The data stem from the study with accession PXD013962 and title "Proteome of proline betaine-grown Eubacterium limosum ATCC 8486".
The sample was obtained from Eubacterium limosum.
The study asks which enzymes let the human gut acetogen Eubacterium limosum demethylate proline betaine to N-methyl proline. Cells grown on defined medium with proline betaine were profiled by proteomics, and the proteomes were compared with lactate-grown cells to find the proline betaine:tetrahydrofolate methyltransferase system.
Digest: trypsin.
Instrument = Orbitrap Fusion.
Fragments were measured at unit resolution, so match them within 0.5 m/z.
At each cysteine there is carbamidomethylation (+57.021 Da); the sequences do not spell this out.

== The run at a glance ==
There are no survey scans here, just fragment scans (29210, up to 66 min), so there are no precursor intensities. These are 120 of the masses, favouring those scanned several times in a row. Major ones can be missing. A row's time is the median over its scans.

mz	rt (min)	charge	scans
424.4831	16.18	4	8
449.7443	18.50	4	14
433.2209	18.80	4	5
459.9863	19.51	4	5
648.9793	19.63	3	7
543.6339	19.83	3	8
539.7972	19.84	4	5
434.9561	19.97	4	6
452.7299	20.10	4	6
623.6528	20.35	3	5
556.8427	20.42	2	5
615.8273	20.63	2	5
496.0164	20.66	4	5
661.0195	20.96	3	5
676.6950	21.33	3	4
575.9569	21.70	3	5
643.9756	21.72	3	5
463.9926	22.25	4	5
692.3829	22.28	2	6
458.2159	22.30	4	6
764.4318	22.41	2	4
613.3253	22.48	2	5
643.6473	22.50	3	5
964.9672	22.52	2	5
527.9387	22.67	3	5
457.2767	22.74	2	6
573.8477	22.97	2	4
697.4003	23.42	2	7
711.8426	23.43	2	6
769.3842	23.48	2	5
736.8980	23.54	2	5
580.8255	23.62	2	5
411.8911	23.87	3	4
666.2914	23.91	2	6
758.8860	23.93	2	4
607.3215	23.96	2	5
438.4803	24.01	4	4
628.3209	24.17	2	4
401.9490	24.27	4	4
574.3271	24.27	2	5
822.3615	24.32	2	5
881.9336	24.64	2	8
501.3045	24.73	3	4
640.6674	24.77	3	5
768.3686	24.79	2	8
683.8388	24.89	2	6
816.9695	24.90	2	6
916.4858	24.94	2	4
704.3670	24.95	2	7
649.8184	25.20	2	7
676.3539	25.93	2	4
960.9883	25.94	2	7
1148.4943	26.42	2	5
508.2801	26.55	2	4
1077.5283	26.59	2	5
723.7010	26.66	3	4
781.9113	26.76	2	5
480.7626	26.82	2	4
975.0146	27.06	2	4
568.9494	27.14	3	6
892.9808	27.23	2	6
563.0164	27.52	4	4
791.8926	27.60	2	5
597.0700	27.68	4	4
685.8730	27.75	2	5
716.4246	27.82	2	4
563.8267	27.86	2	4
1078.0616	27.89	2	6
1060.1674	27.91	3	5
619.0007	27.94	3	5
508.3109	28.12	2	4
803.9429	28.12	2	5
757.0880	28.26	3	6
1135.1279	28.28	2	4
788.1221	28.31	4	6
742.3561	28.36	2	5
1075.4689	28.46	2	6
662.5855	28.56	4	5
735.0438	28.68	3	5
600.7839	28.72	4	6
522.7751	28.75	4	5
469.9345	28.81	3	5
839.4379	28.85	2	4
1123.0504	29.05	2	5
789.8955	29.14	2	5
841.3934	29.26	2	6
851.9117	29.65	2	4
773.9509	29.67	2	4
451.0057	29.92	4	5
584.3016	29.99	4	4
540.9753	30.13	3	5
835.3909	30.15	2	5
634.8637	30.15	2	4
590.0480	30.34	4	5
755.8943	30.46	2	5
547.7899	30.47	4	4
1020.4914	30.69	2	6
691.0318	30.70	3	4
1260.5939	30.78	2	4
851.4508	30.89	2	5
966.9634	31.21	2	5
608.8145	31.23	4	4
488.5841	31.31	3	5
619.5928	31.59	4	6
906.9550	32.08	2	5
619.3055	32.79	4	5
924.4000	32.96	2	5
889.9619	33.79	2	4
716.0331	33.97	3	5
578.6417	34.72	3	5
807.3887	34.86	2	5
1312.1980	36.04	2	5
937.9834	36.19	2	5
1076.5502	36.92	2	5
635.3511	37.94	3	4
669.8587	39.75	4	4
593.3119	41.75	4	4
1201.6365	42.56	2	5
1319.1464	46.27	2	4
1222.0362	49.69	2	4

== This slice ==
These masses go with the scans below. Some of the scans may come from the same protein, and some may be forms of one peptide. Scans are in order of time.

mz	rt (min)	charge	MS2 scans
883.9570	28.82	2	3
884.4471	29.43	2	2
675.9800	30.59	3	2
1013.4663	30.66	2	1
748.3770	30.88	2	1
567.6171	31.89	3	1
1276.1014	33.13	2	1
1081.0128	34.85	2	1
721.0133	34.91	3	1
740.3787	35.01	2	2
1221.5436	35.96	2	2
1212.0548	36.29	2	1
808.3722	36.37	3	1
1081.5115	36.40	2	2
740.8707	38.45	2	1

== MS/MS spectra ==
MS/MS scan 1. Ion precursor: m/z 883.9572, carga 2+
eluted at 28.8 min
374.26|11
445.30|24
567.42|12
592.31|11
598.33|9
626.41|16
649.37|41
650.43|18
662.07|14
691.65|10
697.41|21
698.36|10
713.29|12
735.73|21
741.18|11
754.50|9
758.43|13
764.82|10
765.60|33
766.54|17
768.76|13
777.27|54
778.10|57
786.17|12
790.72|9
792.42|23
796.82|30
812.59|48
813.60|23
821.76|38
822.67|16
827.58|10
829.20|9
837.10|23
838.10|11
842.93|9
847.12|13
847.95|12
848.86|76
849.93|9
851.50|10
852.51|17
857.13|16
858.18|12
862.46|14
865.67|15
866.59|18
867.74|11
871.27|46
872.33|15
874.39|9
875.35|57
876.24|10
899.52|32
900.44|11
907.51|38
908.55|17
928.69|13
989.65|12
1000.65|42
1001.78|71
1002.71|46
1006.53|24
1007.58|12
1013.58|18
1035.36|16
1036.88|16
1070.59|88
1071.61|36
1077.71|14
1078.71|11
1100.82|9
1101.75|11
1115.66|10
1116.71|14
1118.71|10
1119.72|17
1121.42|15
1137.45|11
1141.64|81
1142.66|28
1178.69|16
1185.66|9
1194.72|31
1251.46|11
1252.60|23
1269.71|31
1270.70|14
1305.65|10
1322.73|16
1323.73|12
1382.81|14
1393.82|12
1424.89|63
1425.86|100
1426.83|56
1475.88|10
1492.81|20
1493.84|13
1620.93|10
What each peak is:
* 374.26 = y3+
* 445.30 = y4+
* 592.31 = y5+
* 649.37 = y6+
* 812.59 = y7+
* 899.52 = y8+
* 1013.58 = y9+
* 1070.59 = y10+
* 1141.64 = y11+
* 1269.71 = y12+
* 1382.81 = y13+
* 778.10 = y15++
* 827.58 = y16++
* 626.41 = b6+
* 697.41 = b7+
* 754.50 = b8+
* 1118.71 = b11+
* 1322.73 = b13+
* 1393.82 = b14+
* 1492.81 = b15+
* 1620.93 = b16+
* 851.50 = b9-NH3+
* 1305.65 = b13-NH3+
* 598.33 = a6+
* 875.35 = precursor-H2O++
* 650.43 = y6+ isotope
* 698.36 = b7+ isotope
* 813.60 = y7+ isotope
* 900.44 = y8+ isotope
* 1071.61 = y10+ isotope
* 1142.66 = y11+ isotope
* 1270.70 = y12+ isotope
* 1323.73 = b13+ isotope
* 1493.84 = b15+ isotope
Putative peptide: LVGDLQAGNSYGFAVQK
Match probability: 0.99

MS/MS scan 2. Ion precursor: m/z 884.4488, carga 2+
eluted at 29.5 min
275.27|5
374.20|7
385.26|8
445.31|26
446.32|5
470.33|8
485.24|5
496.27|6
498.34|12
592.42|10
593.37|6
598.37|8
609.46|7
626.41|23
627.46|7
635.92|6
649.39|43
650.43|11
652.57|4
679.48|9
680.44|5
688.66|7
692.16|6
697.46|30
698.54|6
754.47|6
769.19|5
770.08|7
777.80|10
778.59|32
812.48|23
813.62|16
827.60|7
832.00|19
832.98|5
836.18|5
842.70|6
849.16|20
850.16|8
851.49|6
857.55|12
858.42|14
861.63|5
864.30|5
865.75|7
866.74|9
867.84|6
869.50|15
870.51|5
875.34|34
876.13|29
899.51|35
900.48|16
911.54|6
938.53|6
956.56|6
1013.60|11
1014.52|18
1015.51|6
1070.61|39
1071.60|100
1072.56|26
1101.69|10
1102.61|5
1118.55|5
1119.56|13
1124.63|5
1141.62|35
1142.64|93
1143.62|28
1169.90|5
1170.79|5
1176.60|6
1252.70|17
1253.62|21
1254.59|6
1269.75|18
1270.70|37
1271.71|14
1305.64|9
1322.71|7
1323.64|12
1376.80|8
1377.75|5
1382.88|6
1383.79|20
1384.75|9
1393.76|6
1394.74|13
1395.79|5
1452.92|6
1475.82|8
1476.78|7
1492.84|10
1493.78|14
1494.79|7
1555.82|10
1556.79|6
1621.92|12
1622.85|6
Against scan 1, the neutral mass is about 0.98 Da heavier. Shared peaks include scan 1's b8+, y3+, y4+, y5+, y6+, y7+, y8+ and y15++.
What each peak is:
* 275.27 = y2+
* 374.20 = y3+
* 445.31 = y4+
* 592.42 = y5+
* 649.39 = y6+
* 812.48 = y7+
* 899.51 = y8+
* 1014.52 = y9+
* 1071.60 = y10+
* 1142.64 = y11+
* 1270.70 = y12+
* 635.92 = y12++
* 1383.79 = y13+
* 1555.82 = y15+
* 778.59 = y15++
* 385.26 = b4+
* 498.34 = b5+
* 626.41 = b6+
* 697.46 = b7+
* 754.47 = b8+
* 869.50 = b9+
* 956.56 = b10+
* 1119.56 = b11+
* 1176.60 = b12+
* 1323.64 = b13+
* 1394.74 = b14+
* 1493.78 = b15+
* 1621.92 = b16+
* 1124.63 = y11-H2O+
* 1252.70 = y12-H2O+
* 1253.62 = y12-NH3+
* 609.46 = b6-NH3+
* 679.48 = b7-H2O+
* 851.49 = b9-H2O+
* 938.53 = b10-H2O+
* 1305.64 = b13-H2O+
* 1376.80 = b14-H2O+
* 1475.82 = b15-H2O+
* 470.33 = a5+
* 598.37 = a6+
* 875.34 = precursor-H2O++
* 446.32 = y4+ isotope
* 627.46 = b6+ isotope
* 650.43 = y6+ isotope
* 698.54 = b7+ isotope
* 870.51 = b9+ isotope
* 900.48 = y8+ isotope
* 1015.51 = y9+ isotope
* 1072.56 = y10+ isotope
* 1143.62 = y11+ isotope
* 1254.59 = y12-NH3+ isotope
* 1271.71 = y12+ isotope
* 1384.75 = y13+ isotope
* 1395.79 = b14+ isotope
* 1494.79 = b15+ isotope
* 1556.79 = y15+ isotope
* 1622.85 = b16+ isotope
Putative peptide: LVGDLQAGN(+0.98)SYGFAVQK
Match probability: 0.98

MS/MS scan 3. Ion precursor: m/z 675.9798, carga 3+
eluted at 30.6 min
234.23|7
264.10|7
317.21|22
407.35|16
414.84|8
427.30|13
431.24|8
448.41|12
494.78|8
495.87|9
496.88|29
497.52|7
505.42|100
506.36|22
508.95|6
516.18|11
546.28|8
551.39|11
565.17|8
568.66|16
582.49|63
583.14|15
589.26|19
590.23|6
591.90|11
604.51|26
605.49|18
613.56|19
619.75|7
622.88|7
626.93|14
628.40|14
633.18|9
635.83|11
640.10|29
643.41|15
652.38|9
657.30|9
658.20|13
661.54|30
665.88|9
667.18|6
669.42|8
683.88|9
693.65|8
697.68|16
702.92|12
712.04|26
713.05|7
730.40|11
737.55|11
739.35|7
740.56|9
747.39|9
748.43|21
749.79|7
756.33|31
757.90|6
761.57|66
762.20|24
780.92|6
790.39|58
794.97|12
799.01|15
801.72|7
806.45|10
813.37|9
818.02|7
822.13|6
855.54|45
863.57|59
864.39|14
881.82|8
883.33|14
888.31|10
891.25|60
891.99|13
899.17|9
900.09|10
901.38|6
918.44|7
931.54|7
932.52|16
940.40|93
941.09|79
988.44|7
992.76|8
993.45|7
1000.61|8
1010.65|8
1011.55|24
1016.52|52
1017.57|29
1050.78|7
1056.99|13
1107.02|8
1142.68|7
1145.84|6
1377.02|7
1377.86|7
What each peak is:
* 317.21 = y3+
* 448.41 = y4+
* 505.42 = y5+
* 604.51 = y6+
* 661.54 = y7+
* 748.43 = y8+
* 863.57 = y9+
* 1010.65 = y10+
* 635.83 = y12++
* 693.65 = y13++
* 407.35 = b3+
* 756.33 = b6+
* 427.30 = b7++
* 1016.52 = b8+
* 508.95 = b8++
* 582.49 = b9++
* 640.10 = b10++
* 712.04 = b12++
* 761.57 = b13++
* 855.54 = b15++
* 891.25 = b16++
* 940.40 = b17++
* 431.24 = y4-NH3+
* 643.41 = y7-H2O+
* 730.40 = y8-H2O+
* 739.35 = b6-NH3+
* 702.92 = b12-H2O++
* 780.92 = b14-H2O++
* 931.54 = b17-H2O++
* 506.36 = y5+ isotope
* 864.39 = y9+ isotope
* 1017.57 = b8+ isotope
Putative peptide: KYDFSDPYFDSGVGMAVK
Match probability: 0.99

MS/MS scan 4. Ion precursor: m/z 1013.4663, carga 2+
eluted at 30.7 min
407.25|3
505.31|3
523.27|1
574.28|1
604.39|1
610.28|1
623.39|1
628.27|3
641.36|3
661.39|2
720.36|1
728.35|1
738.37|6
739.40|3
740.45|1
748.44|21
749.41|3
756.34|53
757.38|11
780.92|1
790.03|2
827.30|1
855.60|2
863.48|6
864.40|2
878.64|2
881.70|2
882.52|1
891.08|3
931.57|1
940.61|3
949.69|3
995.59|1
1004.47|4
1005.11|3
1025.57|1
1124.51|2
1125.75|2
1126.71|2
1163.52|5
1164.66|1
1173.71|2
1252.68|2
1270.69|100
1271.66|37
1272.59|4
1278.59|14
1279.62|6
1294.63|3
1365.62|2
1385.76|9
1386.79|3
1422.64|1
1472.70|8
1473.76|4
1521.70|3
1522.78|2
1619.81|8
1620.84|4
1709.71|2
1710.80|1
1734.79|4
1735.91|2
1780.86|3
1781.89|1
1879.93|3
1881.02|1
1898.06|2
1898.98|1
The same neutral mass as scan 3, at another charge and at about the same time. Recurring here: that scan's b6+, b15++, b16++, y5+, y6+, y7+, y8+ and y9+.
What each peak is:
* 505.31 = y5+
* 604.39 = y6+
* 661.39 = y7+
* 748.44 = y8+
* 863.48 = y9+
* 1270.69 = y12+
* 1385.76 = y13+
* 1472.70 = y14+
* 1619.81 = y15+
* 1734.79 = y16+
* 949.69 = y17++
* 407.25 = b3+
* 641.36 = b5+
* 756.34 = b6+
* 1163.52 = b9+
* 1278.59 = b10+
* 1365.62 = b11+
* 1422.64 = b12+
* 1521.70 = b13+
* 1709.71 = b15+
* 855.60 = b15++
* 1780.86 = b16+
* 891.08 = b16++
* 1252.68 = y12-H2O+
* 738.37 = b6-H2O+
* 1004.47 = precursor-H2O++
* 749.41 = y8+ isotope
* 757.38 = b6+ isotope
* 864.40 = y9+ isotope
* 1164.66 = b9+ isotope
* 1271.66 = y12+ isotope
* 1279.62 = b10+ isotope
* 1386.79 = y13+ isotope
* 1473.76 = y14+ isotope
* 1522.78 = b13+ isotope
* 1620.84 = y15+ isotope
* 1710.80 = b15+ isotope
* 1735.91 = y16+ isotope
* 1781.89 = b16+ isotope
Putative peptide: KYDFSDPYFDSGVGMAVK
Match probability: 0.99

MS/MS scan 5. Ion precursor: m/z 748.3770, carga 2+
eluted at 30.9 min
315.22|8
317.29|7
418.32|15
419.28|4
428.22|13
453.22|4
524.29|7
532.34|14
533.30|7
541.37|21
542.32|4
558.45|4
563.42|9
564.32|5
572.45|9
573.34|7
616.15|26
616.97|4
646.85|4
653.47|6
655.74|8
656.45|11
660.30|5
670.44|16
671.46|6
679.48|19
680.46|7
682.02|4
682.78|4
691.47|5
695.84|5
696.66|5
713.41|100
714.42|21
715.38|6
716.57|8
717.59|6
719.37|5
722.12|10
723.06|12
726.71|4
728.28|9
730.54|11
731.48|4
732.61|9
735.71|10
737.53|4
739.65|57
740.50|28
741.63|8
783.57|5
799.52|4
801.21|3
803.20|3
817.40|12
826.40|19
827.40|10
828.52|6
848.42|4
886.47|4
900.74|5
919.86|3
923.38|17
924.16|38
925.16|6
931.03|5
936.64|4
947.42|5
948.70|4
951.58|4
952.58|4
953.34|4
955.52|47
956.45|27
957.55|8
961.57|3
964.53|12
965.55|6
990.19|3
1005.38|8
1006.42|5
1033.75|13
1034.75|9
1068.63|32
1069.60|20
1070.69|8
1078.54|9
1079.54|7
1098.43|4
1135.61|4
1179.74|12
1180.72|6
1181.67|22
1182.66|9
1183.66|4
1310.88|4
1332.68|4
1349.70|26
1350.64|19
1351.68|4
What each peak is:
* 317.29 = y3+
* 418.32 = y4+
* 532.34 = y5+
* 679.48 = y6+
* 826.40 = y7+
* 955.52 = y8+
* 1068.63 = y9+
* 1181.67 = y10+
* 315.22 = b3+
* 428.22 = b4+
* 541.37 = b5+
* 670.44 = b6+
* 817.40 = b7+
* 964.53 = b8+
* 1078.54 = b9+
* 1349.70 = b12+
* 524.29 = b5-NH3+
* 947.42 = b8-NH3+
* 1332.68 = b12-NH3+
* 739.65 = precursor-H2O++
* 419.28 = y4+ isotope
* 542.32 = b5+ isotope
* 671.46 = b6+ isotope
* 680.46 = y6+ isotope
* 827.40 = y7+ isotope
* 956.45 = y8+ isotope
* 965.55 = b8+ isotope
* 1069.60 = y9+ isotope
* 1079.54 = b9+ isotope
* 1182.66 = y10+ isotope
* 1350.64 = b12+ isotope
Putative peptide: NAELLEM(+15.99)FNTGLK
Match probability: 0.99

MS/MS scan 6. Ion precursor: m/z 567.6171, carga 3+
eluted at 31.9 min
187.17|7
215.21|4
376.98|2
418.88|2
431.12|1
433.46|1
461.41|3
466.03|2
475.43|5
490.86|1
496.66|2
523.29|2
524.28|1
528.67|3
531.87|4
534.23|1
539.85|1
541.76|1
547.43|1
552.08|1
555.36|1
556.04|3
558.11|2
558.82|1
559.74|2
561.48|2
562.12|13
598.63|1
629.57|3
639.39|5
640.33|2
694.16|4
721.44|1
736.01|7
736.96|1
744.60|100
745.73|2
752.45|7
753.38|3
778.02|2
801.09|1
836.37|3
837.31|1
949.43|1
What each peak is:
* 639.39 = y5+
* 752.45 = y6+
* 736.01 = y12++
* 836.37 = b7+
* 475.43 = b8++
* 531.87 = b9++
* 640.33 = y5+ isotope
* 753.38 = y6+ isotope
* 837.31 = b7+ isotope
Putative peptide: DN(+0.98)GKYQEILDTYIK
Match probability: 0.90

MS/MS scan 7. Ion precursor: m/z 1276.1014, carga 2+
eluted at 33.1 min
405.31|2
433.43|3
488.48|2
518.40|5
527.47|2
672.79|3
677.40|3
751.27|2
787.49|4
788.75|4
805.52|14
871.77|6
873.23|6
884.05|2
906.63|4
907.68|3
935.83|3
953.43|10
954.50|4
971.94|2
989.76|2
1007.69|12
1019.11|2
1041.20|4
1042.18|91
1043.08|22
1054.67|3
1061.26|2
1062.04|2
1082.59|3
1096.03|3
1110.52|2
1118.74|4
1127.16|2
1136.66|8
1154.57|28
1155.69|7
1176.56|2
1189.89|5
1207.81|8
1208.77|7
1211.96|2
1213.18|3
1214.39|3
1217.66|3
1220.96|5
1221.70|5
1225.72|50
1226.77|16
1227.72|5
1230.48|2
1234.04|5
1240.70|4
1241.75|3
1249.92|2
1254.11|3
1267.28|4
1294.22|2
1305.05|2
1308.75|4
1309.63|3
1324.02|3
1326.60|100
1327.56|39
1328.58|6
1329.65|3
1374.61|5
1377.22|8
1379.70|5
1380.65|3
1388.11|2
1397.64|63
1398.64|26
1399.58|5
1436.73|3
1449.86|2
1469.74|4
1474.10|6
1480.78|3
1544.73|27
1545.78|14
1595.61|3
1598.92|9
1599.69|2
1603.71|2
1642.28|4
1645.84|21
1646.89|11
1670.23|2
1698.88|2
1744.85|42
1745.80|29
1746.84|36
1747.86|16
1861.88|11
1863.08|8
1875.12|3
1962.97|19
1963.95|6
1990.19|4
What each peak is:
* 433.43 = y4+
* 677.40 = y6+
* 953.43 = y8+
* 1082.59 = y9+
* 1326.60 = y11+
* 1397.64 = y12+
* 1544.73 = y13+
* 1645.84 = y14+
* 1746.84 = y15+
* 1861.88 = y16+
* 1962.97 = y17+
* 405.31 = b3+
* 518.40 = b4+
* 805.52 = b7+
* 906.63 = b8+
* 1007.69 = b9+
* 1154.57 = b10+
* 1225.72 = b11+
* 1469.74 = b13+
* 1598.92 = b14+
* 1875.12 = b16+
* 1379.70 = y12-H2O+
* 787.49 = b7-H2O+
* 1136.66 = b10-H2O+
* 1207.81 = b11-H2O+
* 1267.28 = precursor-H2O++
* 907.68 = b8+ isotope
* 954.50 = y8+ isotope
* 1155.69 = b10+ isotope
* 1226.77 = b11+ isotope
* 1327.56 = y11+ isotope
* 1398.64 = y12+ isotope
* 1545.78 = y13+ isotope
* 1646.89 = y14+ isotope
* 1747.86 = y15+ isotope
* 1963.95 = y17+ isotope
Putative peptide: KYIIATDTTFAPFEFEDESGNR
Match probability: 0.99

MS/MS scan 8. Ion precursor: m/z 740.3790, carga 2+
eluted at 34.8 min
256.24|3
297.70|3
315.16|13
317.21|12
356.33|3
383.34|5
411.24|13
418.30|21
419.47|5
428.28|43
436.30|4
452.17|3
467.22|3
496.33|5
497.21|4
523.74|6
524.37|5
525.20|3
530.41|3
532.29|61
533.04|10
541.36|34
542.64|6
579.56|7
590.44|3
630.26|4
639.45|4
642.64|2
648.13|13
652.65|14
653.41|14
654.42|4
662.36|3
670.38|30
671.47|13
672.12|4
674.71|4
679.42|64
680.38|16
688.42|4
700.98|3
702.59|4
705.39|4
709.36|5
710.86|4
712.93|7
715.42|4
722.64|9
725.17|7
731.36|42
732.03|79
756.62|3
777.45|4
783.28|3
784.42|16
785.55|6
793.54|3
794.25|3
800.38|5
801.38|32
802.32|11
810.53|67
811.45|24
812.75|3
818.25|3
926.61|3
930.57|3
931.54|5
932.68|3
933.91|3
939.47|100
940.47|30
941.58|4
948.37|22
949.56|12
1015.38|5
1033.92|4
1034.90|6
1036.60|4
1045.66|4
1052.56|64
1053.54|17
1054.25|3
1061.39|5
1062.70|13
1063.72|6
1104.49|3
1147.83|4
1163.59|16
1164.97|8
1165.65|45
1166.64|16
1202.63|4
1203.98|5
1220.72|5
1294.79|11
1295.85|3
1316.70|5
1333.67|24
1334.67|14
Compared with scan 5, the neutral mass is about 16.00 Da lighter. Recurring here: scan 5's b3+, b4+, b5+, b6+, y3+, y4+, y5+ and y6+. Moved by the same mass: that scan's b7+ to 801.38, b8+ to 948.37, b12+ to 1333.67, y7+ to 810.53, y8+ to 939.47.
What each peak is:
* 317.21 = y3+
* 418.30 = y4+
* 532.29 = y5+
* 679.42 = y6+
* 810.53 = y7+
* 939.47 = y8+
* 1052.56 = y9+
* 1165.65 = y10+
* 1294.79 = y11+
* 648.13 = y11++
* 315.16 = b3+
* 428.28 = b4+
* 541.36 = b5+
* 670.38 = b6+
* 801.38 = b7+
* 948.37 = b8+
* 1163.59 = b10+
* 1220.72 = b11+
* 1333.67 = b12+
* 662.36 = y6-NH3+
* 411.24 = b4-NH3+
* 524.37 = b5-NH3+
* 784.42 = b7-NH3+
* 931.54 = b8-NH3+
* 1202.63 = b11-H2O+
* 1316.70 = b12-NH3+
* 731.36 = precursor-H2O++
* 419.47 = y4+ isotope
* 525.20 = b5-NH3+ isotope
* 671.47 = b6+ isotope
* 680.38 = y6+ isotope
* 785.55 = b7-NH3+ isotope
* 802.32 = b7+ isotope
* 811.45 = y7+ isotope
* 932.68 = b8-NH3+ isotope
* 940.47 = y8+ isotope
* 949.56 = b8+ isotope
* 1053.54 = y9+ isotope
* 1166.64 = y10+ isotope
* 1295.85 = y11+ isotope
* 1334.67 = b12+ isotope
Putative peptide: NAELLEMFNTGLK
Match probability: 0.99

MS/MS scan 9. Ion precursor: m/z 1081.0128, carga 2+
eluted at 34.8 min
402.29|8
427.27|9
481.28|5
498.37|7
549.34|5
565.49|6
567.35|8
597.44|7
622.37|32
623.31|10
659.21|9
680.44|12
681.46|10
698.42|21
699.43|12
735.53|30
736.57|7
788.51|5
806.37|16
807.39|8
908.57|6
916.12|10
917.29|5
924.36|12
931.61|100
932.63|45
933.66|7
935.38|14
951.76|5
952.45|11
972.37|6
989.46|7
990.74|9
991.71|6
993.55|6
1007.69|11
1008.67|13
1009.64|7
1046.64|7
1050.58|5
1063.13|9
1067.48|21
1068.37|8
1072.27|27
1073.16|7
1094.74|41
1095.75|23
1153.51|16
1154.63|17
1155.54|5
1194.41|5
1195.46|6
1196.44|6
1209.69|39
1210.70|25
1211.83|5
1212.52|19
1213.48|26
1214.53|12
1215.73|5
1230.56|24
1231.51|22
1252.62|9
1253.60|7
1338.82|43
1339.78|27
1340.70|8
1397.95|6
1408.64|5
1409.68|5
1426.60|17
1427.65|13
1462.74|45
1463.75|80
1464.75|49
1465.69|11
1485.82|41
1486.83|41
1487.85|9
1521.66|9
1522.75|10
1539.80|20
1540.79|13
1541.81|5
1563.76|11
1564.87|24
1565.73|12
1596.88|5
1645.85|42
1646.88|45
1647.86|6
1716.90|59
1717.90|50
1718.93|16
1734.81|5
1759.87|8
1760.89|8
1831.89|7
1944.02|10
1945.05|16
What each peak is:
* 402.29 = y4+
* 565.49 = y5+
* 622.37 = y6+
* 735.53 = y7+
* 931.61 = y9+
* 1094.74 = y10+
* 1209.69 = y11+
* 1338.82 = y12+
* 1485.82 = y13+
* 1645.85 = y14+
* 1716.90 = y15+
* 908.57 = y16++
* 952.45 = b9+
* 1067.48 = b10+
* 1230.56 = b11+
* 1426.60 = b13+
* 1539.80 = b14+
* 1596.88 = b15+
* 1759.87 = b16+
* 1944.02 = b18+
* 427.27 = b5-H2O+
* 498.37 = b6-H2O+
* 659.21 = b7-NH3+
* 806.37 = b8-NH3+
* 935.38 = b9-NH3+
* 1050.58 = b10-NH3+
* 1212.52 = b11-H2O+
* 1213.48 = b11-NH3+
* 1408.64 = b13-H2O+
* 1409.68 = b13-NH3+
* 1521.66 = b14-H2O+
* 1522.75 = b14-NH3+
* 924.36 = a9+
* 1072.27 = precursor-H2O++
* 623.31 = y6+ isotope
* 736.57 = y7+ isotope
* 807.39 = b8-NH3+ isotope
* 932.63 = y9+ isotope
* 1068.37 = b10+ isotope
* 1095.75 = y10+ isotope
* 1210.70 = y11+ isotope
* 1214.53 = b11-NH3+ isotope
* 1231.51 = b11+ isotope
* 1339.78 = y12+ isotope
* 1427.65 = b13+ isotope
* 1486.83 = y13+ isotope
* 1540.79 = b14+ isotope
* 1646.88 = y14+ isotope
* 1717.90 = y15+ isotope
* 1760.89 = b16+ isotope
Putative peptide: SGNSVACFEDYPVLGYAIAK
Match probability: 0.99

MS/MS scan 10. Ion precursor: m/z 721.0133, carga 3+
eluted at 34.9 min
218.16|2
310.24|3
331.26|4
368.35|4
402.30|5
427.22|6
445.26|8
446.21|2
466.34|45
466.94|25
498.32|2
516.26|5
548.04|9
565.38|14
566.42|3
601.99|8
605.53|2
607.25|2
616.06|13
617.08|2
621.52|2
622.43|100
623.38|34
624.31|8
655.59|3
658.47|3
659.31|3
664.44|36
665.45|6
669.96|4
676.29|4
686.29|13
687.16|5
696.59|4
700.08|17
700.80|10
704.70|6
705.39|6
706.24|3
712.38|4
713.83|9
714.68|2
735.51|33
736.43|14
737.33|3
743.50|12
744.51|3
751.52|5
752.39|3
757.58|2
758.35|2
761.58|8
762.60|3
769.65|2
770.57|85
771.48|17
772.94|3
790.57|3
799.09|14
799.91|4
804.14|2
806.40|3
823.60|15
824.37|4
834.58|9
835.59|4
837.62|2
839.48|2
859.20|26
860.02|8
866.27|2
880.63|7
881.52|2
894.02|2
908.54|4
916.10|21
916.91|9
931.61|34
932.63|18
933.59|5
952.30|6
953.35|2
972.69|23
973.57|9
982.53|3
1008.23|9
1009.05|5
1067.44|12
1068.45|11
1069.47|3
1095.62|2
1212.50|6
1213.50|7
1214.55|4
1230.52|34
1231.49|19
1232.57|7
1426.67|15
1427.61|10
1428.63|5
Same neutral mass as scan 9, at another charge and at about the same time. The peaks in common include that scan's b11+, b13+, y4+, y5+, y6+, y7+, y9+ and y16++.
What each peak is:
* 218.16 = y2+
* 331.26 = y3+
* 402.30 = y4+
* 565.38 = y5+
* 622.43 = y6+
* 735.51 = y7+
* 834.58 = y8+
* 931.61 = y9+
* 466.34 = y9++
* 548.04 = y10++
* 669.96 = y12++
* 743.50 = y13++
* 823.60 = y14++
* 859.20 = y15++
* 908.54 = y16++
* 445.26 = b5+
* 516.26 = b6+
* 676.29 = b7+
* 1067.44 = b10+
* 1230.52 = b11+
* 616.06 = b11++
* 664.44 = b12++
* 1426.67 = b13+
* 713.83 = b13++
* 770.57 = b14++
* 799.09 = b15++
* 880.63 = b16++
* 916.10 = b17++
* 972.69 = b18++
* 1008.23 = b19++
* 427.22 = b5-H2O+
* 498.32 = b6-H2O+
* 659.31 = b7-NH3+
* 806.40 = b8-NH3+
* 1212.50 = b11-H2O+
* 1213.50 = b11-NH3+
* 446.21 = b5+ isotope
* 566.42 = y5+ isotope
* 623.38 = y6+ isotope
* 736.43 = y7+ isotope
* 835.59 = y8+ isotope
* 932.63 = y9+ isotope
* 1214.55 = b11-NH3+ isotope
* 1231.49 = b11+ isotope
* 1427.61 = b13+ isotope
Putative peptide: SGNSVACFEDYPVLGYAIAK
Match probability: 0.99

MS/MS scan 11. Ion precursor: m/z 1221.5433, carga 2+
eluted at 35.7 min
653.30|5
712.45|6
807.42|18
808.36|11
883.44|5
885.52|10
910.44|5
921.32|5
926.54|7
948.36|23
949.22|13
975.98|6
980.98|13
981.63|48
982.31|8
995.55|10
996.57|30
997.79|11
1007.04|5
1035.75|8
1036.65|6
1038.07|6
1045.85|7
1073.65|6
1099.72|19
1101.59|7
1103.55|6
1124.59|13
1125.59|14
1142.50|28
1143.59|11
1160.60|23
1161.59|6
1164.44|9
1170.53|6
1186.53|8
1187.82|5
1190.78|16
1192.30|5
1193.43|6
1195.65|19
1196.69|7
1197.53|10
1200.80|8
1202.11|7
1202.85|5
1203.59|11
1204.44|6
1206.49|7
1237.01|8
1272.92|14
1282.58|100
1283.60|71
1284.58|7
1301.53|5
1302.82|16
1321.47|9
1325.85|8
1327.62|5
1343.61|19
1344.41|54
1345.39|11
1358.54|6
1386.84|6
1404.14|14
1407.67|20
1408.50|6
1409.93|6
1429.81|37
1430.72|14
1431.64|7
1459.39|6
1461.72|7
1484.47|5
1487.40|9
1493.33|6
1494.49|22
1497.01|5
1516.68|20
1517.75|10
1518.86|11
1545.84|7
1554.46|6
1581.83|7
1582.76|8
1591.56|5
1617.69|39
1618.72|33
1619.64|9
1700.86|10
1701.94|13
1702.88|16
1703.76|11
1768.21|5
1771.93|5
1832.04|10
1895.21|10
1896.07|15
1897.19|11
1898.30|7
What each peak is:
* 653.30 = y5+
* 1282.58 = y11+
* 1429.81 = y12+
* 1516.68 = y13+
* 1617.69 = y14+
* 712.45 = b6+
* 926.54 = b8+
* 1160.60 = b10+
* 980.98 = y17-H2O++
* 807.42 = b7-H2O+
* 995.55 = b9-H2O+
* 996.57 = b9-NH3+
* 1142.50 = b10-H2O+
* 1143.59 = b10-H2O+ isotope
* 1161.59 = b10+ isotope
* 1283.60 = y11+ isotope
* 1430.72 = y12+ isotope
* 1517.75 = y13+ isotope
* 1618.72 = y14+ isotope
Putative peptide: DQYGFTITSFPESANMYEDVK
Match probability: 0.99

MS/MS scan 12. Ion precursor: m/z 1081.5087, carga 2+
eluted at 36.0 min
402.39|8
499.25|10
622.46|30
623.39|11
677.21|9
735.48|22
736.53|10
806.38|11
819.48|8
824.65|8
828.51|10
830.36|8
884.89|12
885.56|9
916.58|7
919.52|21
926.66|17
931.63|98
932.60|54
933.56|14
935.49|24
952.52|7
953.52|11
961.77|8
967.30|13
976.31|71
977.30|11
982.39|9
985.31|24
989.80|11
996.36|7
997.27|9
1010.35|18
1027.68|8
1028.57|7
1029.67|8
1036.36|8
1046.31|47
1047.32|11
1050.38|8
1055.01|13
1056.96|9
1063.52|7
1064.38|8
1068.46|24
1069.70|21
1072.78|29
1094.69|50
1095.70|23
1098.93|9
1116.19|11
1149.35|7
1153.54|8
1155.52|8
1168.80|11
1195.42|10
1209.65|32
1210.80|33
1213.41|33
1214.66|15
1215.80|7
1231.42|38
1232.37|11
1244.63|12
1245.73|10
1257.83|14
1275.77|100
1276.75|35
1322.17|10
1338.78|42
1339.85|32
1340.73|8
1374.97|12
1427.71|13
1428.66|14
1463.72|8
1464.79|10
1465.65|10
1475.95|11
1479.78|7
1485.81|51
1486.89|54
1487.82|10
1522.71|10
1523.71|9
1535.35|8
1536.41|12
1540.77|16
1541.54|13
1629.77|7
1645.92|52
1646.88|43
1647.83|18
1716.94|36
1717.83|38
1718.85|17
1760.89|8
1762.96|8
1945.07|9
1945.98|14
Relative to scan 10, this peptide measures about 0.98 Da heavier. Recurring here: scan 10's y4+, y6+, y7+ and y9+.
What each peak is:
* 402.39 = y4+
* 622.46 = y6+
* 735.48 = y7+
* 931.63 = y9+
* 1094.69 = y10+
* 1209.65 = y11+
* 1338.78 = y12+
* 1485.81 = y13+
* 1645.92 = y14+
* 1716.94 = y15+
* 677.21 = b7+
* 953.52 = b9+
* 1068.46 = b10+
* 1231.42 = b11+
* 1427.71 = b13+
* 1540.77 = b14+
* 1760.89 = b16+
* 1945.07 = b18+
* 499.25 = b6-H2O+
* 806.38 = b8-H2O+
* 935.49 = b9-H2O+
* 1050.38 = b10-H2O+
* 1522.71 = b14-H2O+
* 1072.78 = precursor-H2O++
* 623.39 = y6+ isotope
* 736.53 = y7+ isotope
* 932.60 = y9+ isotope
* 1095.70 = y10+ isotope
* 1232.37 = b11+ isotope
* 1339.85 = y12+ isotope
* 1428.66 = b13+ isotope
* 1486.89 = y13+ isotope
* 1646.88 = y14+ isotope
* 1717.83 = y15+ isotope
Putative peptide: SGN(+0.98)SVACFEDYPVLGYAIAK
Match probability: 0.80

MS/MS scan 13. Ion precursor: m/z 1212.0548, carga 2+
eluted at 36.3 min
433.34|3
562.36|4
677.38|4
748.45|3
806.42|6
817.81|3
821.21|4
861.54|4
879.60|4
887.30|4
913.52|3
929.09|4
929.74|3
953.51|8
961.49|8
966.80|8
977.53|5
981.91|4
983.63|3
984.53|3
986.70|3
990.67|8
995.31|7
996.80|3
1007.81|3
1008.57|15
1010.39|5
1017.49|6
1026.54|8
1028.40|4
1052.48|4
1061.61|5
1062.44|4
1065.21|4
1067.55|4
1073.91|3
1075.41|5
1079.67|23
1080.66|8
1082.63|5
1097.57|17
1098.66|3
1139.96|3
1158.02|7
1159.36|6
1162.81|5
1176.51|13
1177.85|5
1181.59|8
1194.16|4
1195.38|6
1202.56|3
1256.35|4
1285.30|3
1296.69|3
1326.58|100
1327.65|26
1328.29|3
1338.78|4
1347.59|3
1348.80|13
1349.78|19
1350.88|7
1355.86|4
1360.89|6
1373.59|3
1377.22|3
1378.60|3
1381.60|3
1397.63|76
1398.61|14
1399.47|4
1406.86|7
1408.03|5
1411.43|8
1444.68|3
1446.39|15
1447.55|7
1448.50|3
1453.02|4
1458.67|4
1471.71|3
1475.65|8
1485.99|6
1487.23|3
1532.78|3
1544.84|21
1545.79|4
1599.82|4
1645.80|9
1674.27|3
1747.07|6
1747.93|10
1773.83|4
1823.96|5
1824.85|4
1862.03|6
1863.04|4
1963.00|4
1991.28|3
Compared with scan 7, this peptide measures about 128.09 Da lighter. Recurring here: scan 7's y8+, y11+, y12+, y13+ and y14+. Shifted by that mass: that scan's b9+ to 879.60 (b8+ here), b10+ to 1026.54 (b9+ here), b11+ to 1097.57 (b10+ here).
What each peak is:
* 806.42 = y7+
* 953.51 = y8+
* 1326.58 = y11+
* 1397.63 = y12+
* 1544.84 = y13+
* 1645.80 = y14+
* 981.91 = y17++
* 1017.49 = y18++
* 879.60 = b8+
* 1026.54 = b9+
* 1097.57 = b10+
* 1862.03 = b16+
* 861.54 = b8-H2O+
* 1008.57 = b9-H2O+
* 1079.67 = b10-H2O+
* 1176.51 = b11-H2O+
* 1599.82 = b14-H2O+
* 1080.66 = b10-H2O+ isotope
* 1098.66 = b10+ isotope
* 1327.65 = y11+ isotope
* 1398.61 = y12+ isotope
* 1545.79 = y13+ isotope
* 1863.04 = b16+ isotope
Putative peptide: YIIATDTTFAPFEFEDESGNR
Match probability: 0.99

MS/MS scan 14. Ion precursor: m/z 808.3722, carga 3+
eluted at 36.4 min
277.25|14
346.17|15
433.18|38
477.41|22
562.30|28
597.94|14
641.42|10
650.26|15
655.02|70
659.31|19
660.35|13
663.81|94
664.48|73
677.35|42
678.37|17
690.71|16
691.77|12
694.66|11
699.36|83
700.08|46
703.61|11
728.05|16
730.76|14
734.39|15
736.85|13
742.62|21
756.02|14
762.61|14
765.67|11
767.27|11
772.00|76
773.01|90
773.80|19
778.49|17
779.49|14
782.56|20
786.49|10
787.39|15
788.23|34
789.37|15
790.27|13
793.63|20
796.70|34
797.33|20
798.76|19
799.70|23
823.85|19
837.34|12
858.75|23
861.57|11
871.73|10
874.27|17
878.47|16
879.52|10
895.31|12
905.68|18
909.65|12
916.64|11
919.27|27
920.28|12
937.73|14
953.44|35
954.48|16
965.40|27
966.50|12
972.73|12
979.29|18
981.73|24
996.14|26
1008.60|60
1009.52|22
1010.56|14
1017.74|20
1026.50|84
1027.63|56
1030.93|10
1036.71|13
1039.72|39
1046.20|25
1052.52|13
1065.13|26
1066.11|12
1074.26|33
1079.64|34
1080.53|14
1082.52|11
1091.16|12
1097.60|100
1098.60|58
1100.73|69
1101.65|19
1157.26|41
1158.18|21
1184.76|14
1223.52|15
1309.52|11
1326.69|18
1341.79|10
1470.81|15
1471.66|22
The same neutral mass as scan 13, in a different charge state and at about the same time. Shared peaks include that scan's b9+, b10+, y8+, y11+ and y18++.
What each peak is:
* 346.17 = y3+
* 433.18 = y4+
* 953.44 = y8+
* 477.41 = y8++
* 1082.52 = y9+
* 1326.69 = y11+
* 663.81 = y11++
* 699.36 = y12++
* 773.01 = y13++
* 823.85 = y14++
* 1017.74 = y18++
* 1074.26 = y19++
* 277.25 = b2+
* 778.49 = b7+
* 1026.50 = b9+
* 1097.60 = b10+
* 597.94 = b11++
* 1470.81 = b13+
* 996.14 = b17++
* 1039.72 = b18++
* 562.30 = y5+ or b5+
* 659.31 = b6-H2O+ or y6-H2O+
* 677.35 = y6+ or b6+
* 874.27 = b15++ or y15++
* 1008.60 = b9-H2O+ or y18-H2O++
* 954.48 = y8+ isotope
* 1027.63 = b9+ isotope
* 1098.60 = b10+ isotope
Putative peptide: YIIATDTTFAPFEFEDESGNR
Match probability: 0.99

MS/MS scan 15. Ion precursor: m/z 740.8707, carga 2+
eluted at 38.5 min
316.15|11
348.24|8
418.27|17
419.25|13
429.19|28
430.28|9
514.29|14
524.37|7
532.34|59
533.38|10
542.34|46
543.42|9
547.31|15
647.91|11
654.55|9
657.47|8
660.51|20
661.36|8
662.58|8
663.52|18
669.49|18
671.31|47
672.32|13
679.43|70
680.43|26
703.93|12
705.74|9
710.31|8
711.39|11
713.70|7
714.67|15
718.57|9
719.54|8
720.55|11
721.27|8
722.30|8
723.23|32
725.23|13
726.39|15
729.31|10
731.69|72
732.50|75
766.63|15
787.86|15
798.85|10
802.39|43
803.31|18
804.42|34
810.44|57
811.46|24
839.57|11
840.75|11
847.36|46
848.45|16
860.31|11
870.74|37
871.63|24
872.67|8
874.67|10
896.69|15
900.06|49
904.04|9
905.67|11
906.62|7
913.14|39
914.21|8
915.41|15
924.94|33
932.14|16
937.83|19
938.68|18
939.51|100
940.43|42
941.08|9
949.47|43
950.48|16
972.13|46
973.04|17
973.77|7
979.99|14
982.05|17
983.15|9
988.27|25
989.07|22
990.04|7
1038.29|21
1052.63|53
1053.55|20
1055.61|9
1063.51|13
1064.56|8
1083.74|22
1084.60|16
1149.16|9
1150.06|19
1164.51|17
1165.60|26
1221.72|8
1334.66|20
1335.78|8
Relative to scan 8, this peptide measures about 0.98 Da heavier. Recurring here: that scan's y4+, y5+, y6+, y7+, y8+, y9+, y10+ and y11++.
What each peak is:
* 418.27 = y4+
* 532.34 = y5+
* 679.43 = y6+
* 810.44 = y7+
* 939.51 = y8+
* 1052.63 = y9+
* 1165.60 = y10+
* 647.91 = y11++
* 316.15 = b3+
* 429.19 = b4+
* 542.34 = b5+
* 671.31 = b6+
* 802.39 = b7+
* 949.47 = b8+
* 1063.51 = b9+
* 1164.51 = b10+
* 1221.72 = b11+
* 1334.66 = b12+
* 524.37 = b5-H2O+
* 514.29 = a5+ or y5-H2O+
* 731.69 = precursor-H2O++
* 430.28 = b4+ isotope
* 533.38 = y5+ isotope
* 543.42 = b5+ isotope
* 672.32 = b6+ isotope
* 680.43 = y6+ isotope
* 803.31 = b7+ isotope
* 811.46 = y7+ isotope
* 940.43 = y8+ isotope
* 950.48 = b8+ isotope
* 1053.55 = y9+ isotope
* 1064.56 = b9+ isotope
* 1335.78 = b12+ isotope
Putative peptide: N(+0.98)AELLEMFNTGLK
Match probability: 0.98

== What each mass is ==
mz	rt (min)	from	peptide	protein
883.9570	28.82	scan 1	LVGDLQAGNSYGFAVQK	Glutamine ABC transporter substrate-binding protein (A0AAC9QTI4)
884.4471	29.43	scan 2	LVGDLQAGN(+0.98)SYGFAVQK	Glutamine ABC transporter substrate-binding protein (A0AAC9QTI4)
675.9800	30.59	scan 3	KYDFSDPYFDSGVGMAVK	Glutamine ABC transporter substrate-binding protein (A0AAC9QTI4)
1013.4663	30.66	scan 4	KYDFSDPYFDSGVGMAVK	Glutamine ABC transporter substrate-binding protein (A0AAC9QTI4)
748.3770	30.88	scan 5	NAELLEM(+15.99)FNTGLK	Glutamine ABC transporter substrate-binding protein (A0AAC9QTI4)
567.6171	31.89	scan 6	DN(+0.98)GKYQEILDTYIK	Glutamine ABC transporter substrate-binding protein (A0AAC9QTI4)
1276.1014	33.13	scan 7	KYIIATDTTFAPFEFEDESGNR	Glutamine ABC transporter substrate-binding protein (A0AAC9QTI4)
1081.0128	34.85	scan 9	SGNSVACFEDYPVLGYAIAK	Glutamine ABC transporter substrate-binding protein (A0AAC9QTI4)
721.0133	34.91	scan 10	SGNSVACFEDYPVLGYAIAK	Glutamine ABC transporter substrate-binding protein (A0AAC9QTI4)
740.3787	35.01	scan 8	NAELLEMFNTGLK	Glutamine ABC transporter substrate-binding protein (A0AAC9QTI4)
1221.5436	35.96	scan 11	DQYGFTITSFPESANMYEDVK	Glutamine ABC transporter substrate-binding protein (A0AAC9QTI4)
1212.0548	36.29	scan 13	YIIATDTTFAPFEFEDESGNR	Glutamine ABC transporter substrate-binding protein (A0AAC9QTI4)
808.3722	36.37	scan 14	YIIATDTTFAPFEFEDESGNR	Glutamine ABC transporter substrate-binding protein (A0AAC9QTI4)
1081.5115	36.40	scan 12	SGN(+0.98)SVACFEDYPVLGYAIAK (uncertain)	Glutamine ABC transporter substrate-binding protein (A0AAC9QTI4), if the peptide is right
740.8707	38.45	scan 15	N(+0.98)AELLEMFNTGLK	Glutamine ABC transporter substrate-binding protein (A0AAC9QTI4)

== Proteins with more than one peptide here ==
- Scans 1, 2, 3, 4, 5, 6, 7, 8, 9, 10, 11, 13, 14 and 15: 8 peptides of Glutamine ABC transporter substrate-binding protein (B2M23_07330, A0AAC9QTI4). These scans cover residues 37-58, 112-129, 163-203, 209-225, 228-240 and 244-257 of its 259 residues. Scan 12 may belong here too.